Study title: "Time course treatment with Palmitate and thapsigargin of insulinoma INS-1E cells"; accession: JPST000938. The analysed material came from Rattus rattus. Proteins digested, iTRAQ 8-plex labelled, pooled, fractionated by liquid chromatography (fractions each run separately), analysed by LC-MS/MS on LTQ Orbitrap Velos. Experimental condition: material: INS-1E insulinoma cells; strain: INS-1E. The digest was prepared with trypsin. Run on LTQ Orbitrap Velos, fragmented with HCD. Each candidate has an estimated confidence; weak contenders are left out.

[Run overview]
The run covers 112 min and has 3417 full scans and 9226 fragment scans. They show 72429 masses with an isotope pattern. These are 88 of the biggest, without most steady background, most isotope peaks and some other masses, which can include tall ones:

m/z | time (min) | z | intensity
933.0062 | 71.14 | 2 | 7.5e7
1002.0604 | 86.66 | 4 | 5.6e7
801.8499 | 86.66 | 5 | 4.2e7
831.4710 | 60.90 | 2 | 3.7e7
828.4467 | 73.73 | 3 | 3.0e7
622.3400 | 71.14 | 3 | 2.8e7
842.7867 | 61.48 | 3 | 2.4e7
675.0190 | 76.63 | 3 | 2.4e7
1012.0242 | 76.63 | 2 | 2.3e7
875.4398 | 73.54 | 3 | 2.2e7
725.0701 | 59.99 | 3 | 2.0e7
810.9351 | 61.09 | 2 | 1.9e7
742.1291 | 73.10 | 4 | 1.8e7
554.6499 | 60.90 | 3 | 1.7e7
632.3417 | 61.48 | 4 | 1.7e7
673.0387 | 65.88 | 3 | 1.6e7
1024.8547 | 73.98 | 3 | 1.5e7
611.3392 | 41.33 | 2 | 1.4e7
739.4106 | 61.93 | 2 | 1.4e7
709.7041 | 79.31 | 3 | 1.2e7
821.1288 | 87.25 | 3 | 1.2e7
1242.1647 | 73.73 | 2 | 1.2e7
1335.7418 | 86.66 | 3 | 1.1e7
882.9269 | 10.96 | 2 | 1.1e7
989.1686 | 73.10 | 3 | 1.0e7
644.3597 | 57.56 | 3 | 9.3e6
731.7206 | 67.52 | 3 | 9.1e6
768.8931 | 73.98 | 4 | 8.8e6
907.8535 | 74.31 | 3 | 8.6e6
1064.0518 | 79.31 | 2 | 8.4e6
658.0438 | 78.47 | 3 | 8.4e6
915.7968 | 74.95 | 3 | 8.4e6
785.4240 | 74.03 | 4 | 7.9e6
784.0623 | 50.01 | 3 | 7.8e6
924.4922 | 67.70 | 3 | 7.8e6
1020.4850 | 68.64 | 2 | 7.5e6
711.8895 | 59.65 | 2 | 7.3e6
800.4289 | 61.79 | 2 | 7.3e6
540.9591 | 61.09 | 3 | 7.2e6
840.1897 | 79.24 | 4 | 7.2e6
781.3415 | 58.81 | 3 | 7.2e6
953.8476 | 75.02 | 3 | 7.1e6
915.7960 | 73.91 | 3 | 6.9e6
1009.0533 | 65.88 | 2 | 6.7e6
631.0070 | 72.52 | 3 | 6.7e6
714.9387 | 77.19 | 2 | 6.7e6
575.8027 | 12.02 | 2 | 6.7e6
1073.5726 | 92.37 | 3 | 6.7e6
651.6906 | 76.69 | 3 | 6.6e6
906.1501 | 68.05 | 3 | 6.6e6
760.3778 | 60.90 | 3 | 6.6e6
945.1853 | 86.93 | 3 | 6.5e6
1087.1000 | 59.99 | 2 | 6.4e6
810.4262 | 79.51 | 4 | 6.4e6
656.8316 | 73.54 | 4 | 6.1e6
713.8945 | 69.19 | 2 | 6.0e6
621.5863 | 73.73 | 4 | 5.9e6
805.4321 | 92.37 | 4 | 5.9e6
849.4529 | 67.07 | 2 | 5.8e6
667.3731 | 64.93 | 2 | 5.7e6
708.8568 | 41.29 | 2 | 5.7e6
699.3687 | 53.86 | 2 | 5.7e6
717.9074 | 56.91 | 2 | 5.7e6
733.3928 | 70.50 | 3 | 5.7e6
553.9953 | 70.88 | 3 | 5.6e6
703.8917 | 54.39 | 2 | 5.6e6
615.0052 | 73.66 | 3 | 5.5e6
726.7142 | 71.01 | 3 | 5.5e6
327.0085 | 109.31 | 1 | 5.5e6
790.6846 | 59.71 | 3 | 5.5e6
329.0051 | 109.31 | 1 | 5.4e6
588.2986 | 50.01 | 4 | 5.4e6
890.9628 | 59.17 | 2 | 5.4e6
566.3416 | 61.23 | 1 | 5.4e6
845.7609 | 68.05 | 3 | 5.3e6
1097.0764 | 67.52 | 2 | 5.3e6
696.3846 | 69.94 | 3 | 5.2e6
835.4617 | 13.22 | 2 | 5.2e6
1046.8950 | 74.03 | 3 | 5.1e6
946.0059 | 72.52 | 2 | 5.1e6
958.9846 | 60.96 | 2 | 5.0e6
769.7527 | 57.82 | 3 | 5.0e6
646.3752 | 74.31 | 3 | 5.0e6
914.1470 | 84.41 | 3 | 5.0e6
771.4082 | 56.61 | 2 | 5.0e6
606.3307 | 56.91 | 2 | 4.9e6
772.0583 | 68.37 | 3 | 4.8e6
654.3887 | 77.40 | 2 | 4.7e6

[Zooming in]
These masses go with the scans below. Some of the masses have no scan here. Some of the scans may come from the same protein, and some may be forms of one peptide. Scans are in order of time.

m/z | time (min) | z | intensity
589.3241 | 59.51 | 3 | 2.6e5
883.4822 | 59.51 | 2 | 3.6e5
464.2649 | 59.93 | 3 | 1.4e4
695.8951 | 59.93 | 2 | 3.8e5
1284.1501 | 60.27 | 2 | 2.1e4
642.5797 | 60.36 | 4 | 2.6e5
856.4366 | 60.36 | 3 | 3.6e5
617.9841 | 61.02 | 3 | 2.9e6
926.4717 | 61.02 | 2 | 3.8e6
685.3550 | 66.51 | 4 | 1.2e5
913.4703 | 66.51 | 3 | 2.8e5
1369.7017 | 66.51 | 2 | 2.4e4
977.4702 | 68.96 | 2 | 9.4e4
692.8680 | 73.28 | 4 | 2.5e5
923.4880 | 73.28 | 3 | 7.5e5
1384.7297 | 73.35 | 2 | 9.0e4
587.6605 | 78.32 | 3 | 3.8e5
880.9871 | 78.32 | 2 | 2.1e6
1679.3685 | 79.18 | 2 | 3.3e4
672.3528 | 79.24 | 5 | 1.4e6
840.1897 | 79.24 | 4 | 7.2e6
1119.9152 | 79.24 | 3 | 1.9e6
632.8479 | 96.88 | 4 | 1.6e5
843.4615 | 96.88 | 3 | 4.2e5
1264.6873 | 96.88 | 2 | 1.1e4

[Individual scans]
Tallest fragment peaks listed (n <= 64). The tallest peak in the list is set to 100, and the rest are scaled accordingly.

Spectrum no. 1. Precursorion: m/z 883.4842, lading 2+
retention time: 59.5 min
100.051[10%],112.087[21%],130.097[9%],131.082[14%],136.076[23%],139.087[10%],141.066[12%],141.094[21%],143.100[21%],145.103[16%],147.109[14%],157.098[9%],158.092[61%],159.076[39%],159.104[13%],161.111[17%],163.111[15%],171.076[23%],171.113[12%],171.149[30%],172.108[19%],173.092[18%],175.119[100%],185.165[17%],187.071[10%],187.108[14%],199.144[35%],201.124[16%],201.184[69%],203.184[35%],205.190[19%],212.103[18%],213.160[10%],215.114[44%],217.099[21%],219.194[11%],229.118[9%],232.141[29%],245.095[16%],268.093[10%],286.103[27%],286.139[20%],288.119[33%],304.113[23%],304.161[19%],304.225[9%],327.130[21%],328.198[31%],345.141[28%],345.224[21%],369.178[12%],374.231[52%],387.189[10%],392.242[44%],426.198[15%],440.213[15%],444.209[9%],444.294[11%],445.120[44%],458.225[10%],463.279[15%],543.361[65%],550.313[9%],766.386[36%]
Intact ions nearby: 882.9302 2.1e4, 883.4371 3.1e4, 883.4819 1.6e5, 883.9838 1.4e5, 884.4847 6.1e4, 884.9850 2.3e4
Explained peaks:
immonium R-17	112.087
y1-17	158.092
y1	175.119
y2-17	215.114
y2	232.141
internal STD-18	286.103
internal DLG	286.139
internal TAD	288.119
internal STD	304.113
y3-17	328.198
internal GTAD	345.141
y3	345.224
internal TDLG	387.189
b1	392.242
y4	444.294
b2	463.279
y5	543.361
b3	550.313
b5	766.386
Sequence: (itraq8)-SASTDLGTADVVLGR, almost certain, 99%

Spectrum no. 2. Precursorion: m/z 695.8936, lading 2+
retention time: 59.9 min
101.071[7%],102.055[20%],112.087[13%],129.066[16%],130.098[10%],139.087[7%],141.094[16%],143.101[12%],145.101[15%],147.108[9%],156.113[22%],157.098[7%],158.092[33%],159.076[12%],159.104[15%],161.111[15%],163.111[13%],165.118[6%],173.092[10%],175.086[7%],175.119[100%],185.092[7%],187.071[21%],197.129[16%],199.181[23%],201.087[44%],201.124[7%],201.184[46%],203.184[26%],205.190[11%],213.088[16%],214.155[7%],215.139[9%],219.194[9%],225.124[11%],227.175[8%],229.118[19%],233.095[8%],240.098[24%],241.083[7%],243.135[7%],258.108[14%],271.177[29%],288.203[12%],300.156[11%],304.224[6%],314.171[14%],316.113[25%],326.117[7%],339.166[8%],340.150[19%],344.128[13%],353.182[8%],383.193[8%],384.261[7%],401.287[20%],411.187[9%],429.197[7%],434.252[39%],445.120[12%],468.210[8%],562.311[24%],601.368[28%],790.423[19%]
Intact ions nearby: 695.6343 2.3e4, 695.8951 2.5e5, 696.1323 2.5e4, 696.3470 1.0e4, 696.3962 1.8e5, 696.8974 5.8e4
Explained peaks:
immonium Q	101.071
immonium E	102.055
immonium R-17	112.087
y1-17	158.092
y1	175.119
y2-17	271.177
y2	288.203
internal LDA	300.156
internal AEL	314.171
internal DAE	316.113
y3-17	384.261
y3	401.287
internal LDAE	429.197
b1	434.252
b2	562.311
y5	601.368
b4	790.423
Sequence: (itraq8)-EQLDAELLR, almost certain, 99%

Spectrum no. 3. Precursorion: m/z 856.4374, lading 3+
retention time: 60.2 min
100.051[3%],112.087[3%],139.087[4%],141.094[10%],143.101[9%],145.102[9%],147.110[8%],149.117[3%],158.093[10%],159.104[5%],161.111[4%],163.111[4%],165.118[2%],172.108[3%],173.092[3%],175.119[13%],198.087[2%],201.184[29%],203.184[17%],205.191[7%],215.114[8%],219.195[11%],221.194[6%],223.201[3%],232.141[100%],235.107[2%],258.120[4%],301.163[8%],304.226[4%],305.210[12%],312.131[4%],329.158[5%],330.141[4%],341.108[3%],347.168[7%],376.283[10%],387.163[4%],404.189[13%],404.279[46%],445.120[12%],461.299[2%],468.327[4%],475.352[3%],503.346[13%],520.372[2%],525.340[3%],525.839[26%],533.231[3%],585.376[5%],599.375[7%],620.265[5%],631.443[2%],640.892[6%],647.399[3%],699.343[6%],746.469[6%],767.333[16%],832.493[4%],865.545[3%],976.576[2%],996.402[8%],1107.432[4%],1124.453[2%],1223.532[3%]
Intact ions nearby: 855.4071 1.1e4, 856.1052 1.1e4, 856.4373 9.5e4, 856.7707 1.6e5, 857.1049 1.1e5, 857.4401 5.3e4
Explained peaks:
immonium R-17	112.087
y1-17	158.093
y1	175.119
y2-17	215.114
y2	232.141
internal FS	235.107
whole tag	305.210
y3-18	329.158
y3-17	330.141
y3	347.168
a1	376.283
y4-17	387.163
y4	404.189
b1	404.279
b3^2	468.327
a2	475.352
b2	503.346
b4^2	525.839
y5	533.231
b5^2	599.375
y6	620.265
internal VK(itraq8)D	647.399
y7	767.333
y10	996.402
y11-17	1107.432
y11	1124.453
y12	1223.532
Sequence: (itraq8)-VVK(itraq8)DFM(ox)VQGGDFSEGN(deam)GR, almost certain, 99%

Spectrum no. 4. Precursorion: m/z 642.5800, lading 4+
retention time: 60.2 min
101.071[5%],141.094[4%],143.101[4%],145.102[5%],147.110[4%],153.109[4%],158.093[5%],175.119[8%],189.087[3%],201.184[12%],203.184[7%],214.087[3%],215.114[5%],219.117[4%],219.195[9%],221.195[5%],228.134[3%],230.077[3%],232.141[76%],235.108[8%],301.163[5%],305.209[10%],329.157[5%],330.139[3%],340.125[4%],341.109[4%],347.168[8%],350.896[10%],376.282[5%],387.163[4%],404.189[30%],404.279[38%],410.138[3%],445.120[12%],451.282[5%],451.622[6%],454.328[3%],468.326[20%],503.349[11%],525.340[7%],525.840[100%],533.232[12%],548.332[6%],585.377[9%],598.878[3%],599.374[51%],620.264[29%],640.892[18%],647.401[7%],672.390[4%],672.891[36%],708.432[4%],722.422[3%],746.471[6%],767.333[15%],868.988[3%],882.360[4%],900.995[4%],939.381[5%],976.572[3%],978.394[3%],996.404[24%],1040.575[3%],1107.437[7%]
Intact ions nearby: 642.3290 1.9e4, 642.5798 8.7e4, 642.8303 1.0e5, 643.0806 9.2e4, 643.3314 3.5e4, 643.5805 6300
The same neutral mass as scan 3, at another charge and at about the same time. Recurring here: that scan's y1, y2, y3, y4, y5, y6, y7 and y10.
Explained peaks:
immonium Q	101.071
y1-17	158.093
y1	175.119
y2-17	215.114
internal VQ	228.134
internal GGD	230.077
y2	232.141
internal FS	235.108
whole tag	305.209
y3-18	329.157
y3-17	330.139
y3	347.168
a1	376.282
y4-17	387.163
y4	404.189
b1	404.279
internal DFM(ox)	410.138
b3^2	468.326
b2	503.349
b4^2	525.840
y5	533.232
internal K(itraq8)D	548.332
b5^2	599.374
y6	620.264
internal VK(itraq8)D	647.401
b6^2	672.891
b7^2	722.422
y7	767.333
y8	882.360
b11^2	900.995
y9	939.381
y10-18	978.394
y10	996.404
y11-17	1107.437
Sequence: (itraq8)-VVK(itraq8)DFM(ox)VQGGDFSEGN(deam)GR, almost certain, 99%

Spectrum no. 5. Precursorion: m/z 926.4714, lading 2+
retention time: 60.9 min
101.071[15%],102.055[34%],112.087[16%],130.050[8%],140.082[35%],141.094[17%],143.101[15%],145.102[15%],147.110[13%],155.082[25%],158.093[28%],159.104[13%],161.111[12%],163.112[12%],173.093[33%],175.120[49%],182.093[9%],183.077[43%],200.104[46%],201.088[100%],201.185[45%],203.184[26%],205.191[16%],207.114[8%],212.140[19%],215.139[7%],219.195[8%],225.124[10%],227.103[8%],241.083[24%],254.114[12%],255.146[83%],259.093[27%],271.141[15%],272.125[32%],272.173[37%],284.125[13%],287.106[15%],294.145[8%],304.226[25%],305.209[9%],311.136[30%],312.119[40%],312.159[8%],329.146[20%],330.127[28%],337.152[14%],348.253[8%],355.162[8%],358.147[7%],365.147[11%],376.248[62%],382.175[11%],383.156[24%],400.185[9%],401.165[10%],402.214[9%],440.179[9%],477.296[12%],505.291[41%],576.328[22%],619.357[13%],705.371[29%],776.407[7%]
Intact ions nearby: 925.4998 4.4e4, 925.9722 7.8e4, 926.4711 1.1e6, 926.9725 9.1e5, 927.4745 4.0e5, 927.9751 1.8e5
Explained peaks:
immonium Q	101.071
immonium E	102.055
immonium R-17	112.087
y1-17	158.093
y1	175.120
internal AEA-18	254.114
y2-17	255.146
internal AQA	271.141
internal AEA	272.125
y2	272.173
whole tag	305.209
internal EAQ-18	311.136
internal EAE-18	312.119
internal EAQ	329.146
internal EAE	330.127
a1	348.253
b1	376.248
internal AEAQ	400.185
internal EAEA	401.165
y3-17	402.214
a2	477.296
b2	505.291
b3	576.328
y5	619.357
b4	705.371
b5	776.407
Sequence: (itraq8)-AEAEAQAEELSFPR, almost certain, 99%

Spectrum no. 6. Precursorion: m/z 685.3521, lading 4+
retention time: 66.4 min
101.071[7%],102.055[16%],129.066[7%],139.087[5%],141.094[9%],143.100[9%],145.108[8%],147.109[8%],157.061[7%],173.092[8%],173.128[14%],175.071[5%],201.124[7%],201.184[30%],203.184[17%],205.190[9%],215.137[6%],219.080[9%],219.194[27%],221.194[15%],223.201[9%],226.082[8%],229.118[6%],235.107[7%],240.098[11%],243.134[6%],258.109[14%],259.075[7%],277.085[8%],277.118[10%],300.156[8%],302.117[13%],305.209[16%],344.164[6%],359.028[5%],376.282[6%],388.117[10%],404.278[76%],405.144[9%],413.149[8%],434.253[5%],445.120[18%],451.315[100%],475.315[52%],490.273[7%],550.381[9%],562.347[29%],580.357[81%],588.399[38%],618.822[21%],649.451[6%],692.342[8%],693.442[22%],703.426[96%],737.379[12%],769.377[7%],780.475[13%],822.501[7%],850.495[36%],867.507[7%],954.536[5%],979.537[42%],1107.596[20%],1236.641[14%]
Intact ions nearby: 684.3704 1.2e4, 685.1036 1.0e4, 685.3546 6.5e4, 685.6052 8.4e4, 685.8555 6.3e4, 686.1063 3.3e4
Explained peaks:
immonium Q	101.071
immonium E	102.055
internal SS-18	157.061
internal AT	173.092
internal SL-28	173.128
internal SS	175.071
internal SL	201.124
internal LE-28	215.137
internal M(ox)A	219.080
internal LD	229.118
internal EQ-18	240.098
internal LE	243.134
internal EQ	258.109
internal EM(ox)-18	259.075
internal EM(ox)	277.085
internal FE	277.118
internal ALD	300.156
whole tag	305.209
a1	376.282
b1	404.278
internal QEM(ox)	405.144
y5^2	434.253
y1	451.315
b2	475.315
y2-18	562.347
y2	580.357
b3	588.399
y3	693.442
b4	703.426
y4	780.475
a5	822.501
b5	850.495
y5	867.507
y6	954.536
b6	979.537
b7	1107.596
b8	1236.641
Sequence: (itraq8)-VALDFEQEM(ox)ATAASSSSLEK(itraq8), almost certain, 99%

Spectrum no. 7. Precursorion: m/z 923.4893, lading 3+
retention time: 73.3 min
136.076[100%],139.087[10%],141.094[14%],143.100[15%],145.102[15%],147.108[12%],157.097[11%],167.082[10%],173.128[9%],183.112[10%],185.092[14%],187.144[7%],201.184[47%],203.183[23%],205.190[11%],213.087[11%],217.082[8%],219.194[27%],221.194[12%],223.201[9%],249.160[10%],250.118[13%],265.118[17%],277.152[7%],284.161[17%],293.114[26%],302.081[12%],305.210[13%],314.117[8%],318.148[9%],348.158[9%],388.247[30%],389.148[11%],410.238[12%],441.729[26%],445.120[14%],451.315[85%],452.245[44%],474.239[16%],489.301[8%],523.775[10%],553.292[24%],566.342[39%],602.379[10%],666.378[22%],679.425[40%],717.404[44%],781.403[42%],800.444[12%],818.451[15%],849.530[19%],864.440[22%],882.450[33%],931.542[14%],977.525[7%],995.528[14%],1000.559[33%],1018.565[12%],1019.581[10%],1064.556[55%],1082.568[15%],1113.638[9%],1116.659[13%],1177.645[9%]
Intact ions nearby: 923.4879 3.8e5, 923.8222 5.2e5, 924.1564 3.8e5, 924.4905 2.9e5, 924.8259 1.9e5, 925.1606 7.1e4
Explained peaks:
immonium Y	136.076
internal PS-28	157.097
internal PS-18	167.082
internal PS	185.092
internal DT	217.082
internal IY-28	249.160
internal YE-28	265.118
internal IY	277.152
internal YE	293.114
whole tag	305.210
internal M(ox)GL	318.148
y4-17^2	388.247
internal PSM(ox)G	389.148
y1	451.315
b1	452.245
b2-64	489.301
b2	553.292
y2	566.342
b3-64	602.379
b3	666.378
y3	679.425
b4-64	717.404
b4	781.403
b5-64	818.451
y5	849.530
b5-18	864.440
b5	882.450
b6-64	931.542
b6-18	977.525
b6	995.528
b7-64	1018.565
b7-64 iso1	1019.581
b7-18	1064.556
b7	1082.568
y8-64	1116.659
b8-18	1177.645
Sequence: (itraq8)-M(ox)TLDTLSIYETPSM(ox)GLLDK(itraq8), almost certain, 99%

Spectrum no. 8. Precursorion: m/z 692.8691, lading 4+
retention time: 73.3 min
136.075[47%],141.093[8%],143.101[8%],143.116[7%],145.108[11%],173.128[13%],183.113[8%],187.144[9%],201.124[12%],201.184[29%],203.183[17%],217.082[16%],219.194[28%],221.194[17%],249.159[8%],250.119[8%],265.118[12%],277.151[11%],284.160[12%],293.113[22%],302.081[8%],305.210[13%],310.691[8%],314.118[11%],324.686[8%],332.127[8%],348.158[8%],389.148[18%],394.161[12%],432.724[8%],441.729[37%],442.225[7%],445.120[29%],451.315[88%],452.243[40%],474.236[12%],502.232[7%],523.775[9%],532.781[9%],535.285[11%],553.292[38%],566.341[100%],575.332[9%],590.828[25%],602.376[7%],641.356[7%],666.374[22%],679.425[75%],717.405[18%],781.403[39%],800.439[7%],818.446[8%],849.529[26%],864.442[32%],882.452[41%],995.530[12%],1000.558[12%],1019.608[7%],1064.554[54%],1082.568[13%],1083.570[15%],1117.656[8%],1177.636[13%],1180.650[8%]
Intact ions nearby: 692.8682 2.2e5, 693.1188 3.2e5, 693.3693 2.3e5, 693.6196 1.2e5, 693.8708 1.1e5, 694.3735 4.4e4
The same neutral mass as scan 7, in a different charge state and at about the same time. Shared peaks include that scan's b4, b5, b6, b7, y1, y2, y3 and y5.
Explained peaks:
immonium Y	136.075
internal LS-28	173.128
internal LS-18	183.113
internal LS	201.124
internal DT	217.082
internal IY-28	249.159
internal YE-28	265.118
internal IY	277.151
internal YE	293.113
whole tag	305.210
internal PSM(ox)-18	314.118
internal PSM(ox)	332.127
internal PSM(ox)G	389.148
internal YET	394.161
y1	451.315
b1	452.243
internal PSM(ox)GL	502.232
b2-18	535.285
b2	553.292
y2	566.341
y8^2	590.828
b3-64	602.376
y9^2	641.356
b3	666.374
y3	679.425
b4-64	717.405
b4	781.403
b5-64	818.446
y5	849.529
b5-18	864.442
b5	882.452
b6	995.530
y7-64	1019.608
b7-18	1064.554
b7	1082.568
b7 iso1	1083.570
b8-18	1177.636
y8	1180.650
Sequence: (itraq8)-M(ox)TLDTLSIYETPSM(ox)GLLDK(itraq8), almost certain, 99%

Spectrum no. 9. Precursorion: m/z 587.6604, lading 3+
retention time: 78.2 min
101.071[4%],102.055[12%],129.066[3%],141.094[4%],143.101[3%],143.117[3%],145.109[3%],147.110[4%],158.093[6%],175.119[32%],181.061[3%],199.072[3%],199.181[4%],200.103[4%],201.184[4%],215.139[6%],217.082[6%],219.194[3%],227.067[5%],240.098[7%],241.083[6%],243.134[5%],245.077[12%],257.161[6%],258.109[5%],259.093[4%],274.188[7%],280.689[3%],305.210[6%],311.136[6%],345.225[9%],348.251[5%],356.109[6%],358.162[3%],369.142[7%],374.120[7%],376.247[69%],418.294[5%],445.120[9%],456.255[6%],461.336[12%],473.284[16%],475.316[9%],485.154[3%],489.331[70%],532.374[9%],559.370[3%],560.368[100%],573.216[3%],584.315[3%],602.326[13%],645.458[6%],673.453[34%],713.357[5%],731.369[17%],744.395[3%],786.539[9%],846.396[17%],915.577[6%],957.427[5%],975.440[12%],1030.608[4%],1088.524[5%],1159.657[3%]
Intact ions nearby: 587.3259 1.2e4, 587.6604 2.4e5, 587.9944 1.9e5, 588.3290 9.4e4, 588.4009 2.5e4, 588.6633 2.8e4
Explained peaks:
immonium Q	101.071
immonium E	102.055
y1-17	158.093
y1	175.119
internal QA	200.103
internal LE-28	215.139
internal ED-28	217.082
internal ED-18	227.067
internal EQ-18	240.098
internal EE-18	241.083
internal LE	243.134
internal ED	245.077
y2-17	257.161
internal EQ	258.109
internal EE	259.093
y2	274.188
whole tag	305.210
y3	345.225
a1	348.251
internal EDE-18	356.109
internal LED	358.162
internal EDE	374.120
b1	376.247
y4-17	456.255
a2	461.336
y4	473.284
b2	489.331
a3	532.374
b3	560.368
y5-18	584.315
y5	602.326
a4	645.458
b4	673.453
y6-18	713.357
y6	731.369
b5	786.539
y7	846.396
b6	915.577
y8-18	957.427
y8	975.440
b7	1030.608
y9	1088.524
b8	1159.657
Sequence: (itraq8)-ALALLEDEEQAVR, almost certain, 99%

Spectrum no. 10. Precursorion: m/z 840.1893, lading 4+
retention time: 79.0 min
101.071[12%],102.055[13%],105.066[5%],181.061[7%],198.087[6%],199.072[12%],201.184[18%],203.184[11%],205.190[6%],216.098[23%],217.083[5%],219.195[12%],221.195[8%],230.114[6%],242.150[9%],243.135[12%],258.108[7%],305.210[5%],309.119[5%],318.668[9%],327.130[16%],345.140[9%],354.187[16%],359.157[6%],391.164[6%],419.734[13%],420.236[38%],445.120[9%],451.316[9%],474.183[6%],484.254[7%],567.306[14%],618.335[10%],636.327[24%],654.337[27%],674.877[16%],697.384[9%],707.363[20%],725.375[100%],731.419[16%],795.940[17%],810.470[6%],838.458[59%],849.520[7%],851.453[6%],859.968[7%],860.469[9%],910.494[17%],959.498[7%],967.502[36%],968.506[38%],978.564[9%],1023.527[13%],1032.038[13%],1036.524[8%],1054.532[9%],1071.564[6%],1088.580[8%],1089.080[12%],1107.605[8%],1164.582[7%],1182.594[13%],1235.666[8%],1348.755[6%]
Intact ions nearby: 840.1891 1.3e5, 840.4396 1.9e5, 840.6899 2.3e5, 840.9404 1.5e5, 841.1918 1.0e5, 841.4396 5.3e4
Explained peaks:
immonium Q	101.071
immonium E	102.055
internal SQ-18	198.087
internal ES-18	199.072
internal SQ	216.098
internal ES	217.083
internal TQ	230.114
internal QL	242.150
internal LE	243.135
internal QE	258.108
whole tag	305.210
internal ESQ-18	327.130
internal ESQ	345.140
internal TQE	359.157
b1	420.236
y1	451.316
internal DTQE	474.183
b2	567.306
y7^2	618.335
b3-18	636.327
b3	654.337
y8^2	674.877
a4	697.384
b4-18	707.363
b4	725.375
y9^2	731.419
y10^2	795.940
a5	810.470
b5	838.458
y4	849.520
y11-17^2	851.453
y11^2	859.968
y11^2 iso1	860.469
y12^2	910.494
y13-17^2	959.498
b6	967.502
b6 iso1	968.506
y5	978.564
y14-17^2	1023.527
y14^2	1032.038
b7-18	1036.524
b7	1054.532
y15^2	1088.580
y15^2 iso1	1089.080
y6	1107.605
b8-18	1164.582
b8	1182.594
y7	1235.666
y8	1348.755
Sequence: (itraq8)-DFSALESQLQDTQELLQEENRQK(itraq8), almost certain, 99%

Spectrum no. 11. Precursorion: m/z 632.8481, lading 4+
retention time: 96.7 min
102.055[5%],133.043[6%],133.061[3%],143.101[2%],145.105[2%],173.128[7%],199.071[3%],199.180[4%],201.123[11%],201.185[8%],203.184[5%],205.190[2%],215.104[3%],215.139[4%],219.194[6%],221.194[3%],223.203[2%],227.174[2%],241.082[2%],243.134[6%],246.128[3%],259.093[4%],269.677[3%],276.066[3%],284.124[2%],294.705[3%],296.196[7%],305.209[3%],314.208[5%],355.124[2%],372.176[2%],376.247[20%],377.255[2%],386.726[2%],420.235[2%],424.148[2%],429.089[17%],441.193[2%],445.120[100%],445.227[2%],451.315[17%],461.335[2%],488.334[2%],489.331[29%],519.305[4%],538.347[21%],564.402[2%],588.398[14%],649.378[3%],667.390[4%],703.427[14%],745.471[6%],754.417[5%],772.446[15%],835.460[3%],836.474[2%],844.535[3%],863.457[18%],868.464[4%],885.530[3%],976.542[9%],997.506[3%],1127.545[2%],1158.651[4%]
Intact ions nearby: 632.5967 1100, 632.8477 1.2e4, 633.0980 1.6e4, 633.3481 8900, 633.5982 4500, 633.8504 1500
Explained peaks:
immonium E	102.055
immonium C(cam)	133.043
y2^2	269.677
internal IIS-18	296.196
whole tag	305.209
internal IIS	314.208
internal IEE	372.176
b1	376.247
b1 iso1	377.255
y1	451.315
a2	461.335
b2	489.331
y2	538.347
b3	588.398
y3-18	649.378
y3	667.390
b4	703.427
y4	754.417
a5	835.460
a5 iso1	836.474
b5	863.457
y5	868.464
b6	976.542
y6	997.506
b8-18	1158.651
Sequence: (itraq8)-AIVDC(cam)IISIIEENSESK(itraq8), almost certain, 99%

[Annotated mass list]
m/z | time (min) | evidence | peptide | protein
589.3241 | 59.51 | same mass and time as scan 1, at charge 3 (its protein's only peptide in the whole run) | (itraq8)-SASTDLGTADVVLGR | R3hdm2 (rests on one peptide)
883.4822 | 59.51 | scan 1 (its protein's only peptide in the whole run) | (itraq8)-SASTDLGTADVVLGR | R3hdm2 (rests on one peptide)
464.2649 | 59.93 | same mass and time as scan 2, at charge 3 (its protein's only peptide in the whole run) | (itraq8)-EQLDAELLR | Polr1f (rests on one peptide)
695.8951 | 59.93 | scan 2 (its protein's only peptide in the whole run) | (itraq8)-EQLDAELLR | Polr1f (rests on one peptide)
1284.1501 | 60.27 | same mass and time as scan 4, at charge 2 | (itraq8)-VVK(itraq8)DFM(ox)VQGGDFSEGN(deam)GR | Ppig
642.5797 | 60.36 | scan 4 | (itraq8)-VVK(itraq8)DFM(ox)VQGGDFSEGN(deam)GR | Ppig
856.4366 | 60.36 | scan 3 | (itraq8)-VVK(itraq8)DFM(ox)VQGGDFSEGN(deam)GR | Ppig
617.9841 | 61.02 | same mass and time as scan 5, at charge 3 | (itraq8)-AEAEAQAEELSFPR | Pc
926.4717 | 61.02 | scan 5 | (itraq8)-AEAEAQAEELSFPR | Pc
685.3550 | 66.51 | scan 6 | (itraq8)-VALDFEQEM(ox)ATAASSSSLEK(itraq8) | Actg1 (or a close relative)
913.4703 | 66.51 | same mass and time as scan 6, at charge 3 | (itraq8)-VALDFEQEM(ox)ATAASSSSLEK(itraq8) | Actg1 (or a close relative)
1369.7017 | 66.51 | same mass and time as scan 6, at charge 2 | (itraq8)-VALDFEQEM(ox)ATAASSSSLEK(itraq8) | Actg1 (or a close relative)
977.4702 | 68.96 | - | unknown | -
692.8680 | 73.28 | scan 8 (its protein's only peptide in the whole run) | (itraq8)-M(ox)TLDTLSIYETPSM(ox)GLLDK(itraq8) | Eif3b (rests on one peptide)
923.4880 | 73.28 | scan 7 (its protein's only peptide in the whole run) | (itraq8)-M(ox)TLDTLSIYETPSM(ox)GLLDK(itraq8) | Eif3b (rests on one peptide)
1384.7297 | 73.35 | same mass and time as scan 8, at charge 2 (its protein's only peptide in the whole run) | (itraq8)-M(ox)TLDTLSIYETPSM(ox)GLLDK(itraq8) | Eif3b (rests on one peptide)
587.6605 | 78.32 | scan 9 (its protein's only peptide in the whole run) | (itraq8)-ALALLEDEEQAVR | Esyt2 (rests on one peptide)
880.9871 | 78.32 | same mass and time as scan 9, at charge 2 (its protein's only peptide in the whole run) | (itraq8)-ALALLEDEEQAVR | Esyt2 (rests on one peptide)
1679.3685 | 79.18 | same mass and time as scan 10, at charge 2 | (itraq8)-DFSALESQLQDTQELLQEENRQK(itraq8) | Myh9
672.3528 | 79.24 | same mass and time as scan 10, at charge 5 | (itraq8)-DFSALESQLQDTQELLQEENRQK(itraq8) | Myh9
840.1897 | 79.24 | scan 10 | (itraq8)-DFSALESQLQDTQELLQEENRQK(itraq8) | Myh9
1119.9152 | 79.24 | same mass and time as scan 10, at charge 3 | (itraq8)-DFSALESQLQDTQELLQEENRQK(itraq8) | Myh9
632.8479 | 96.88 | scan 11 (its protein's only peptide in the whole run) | (itraq8)-AIVDC(cam)IISIIEENSESK(itraq8) | Copg1 (rests on one peptide)
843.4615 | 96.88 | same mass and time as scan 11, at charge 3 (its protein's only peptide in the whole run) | (itraq8)-AIVDC(cam)IISIIEENSESK(itraq8) | Copg1 (rests on one peptide)
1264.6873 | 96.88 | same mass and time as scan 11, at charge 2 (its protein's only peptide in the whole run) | (itraq8)-AIVDC(cam)IISIIEENSESK(itraq8) | Copg1 (rests on one peptide)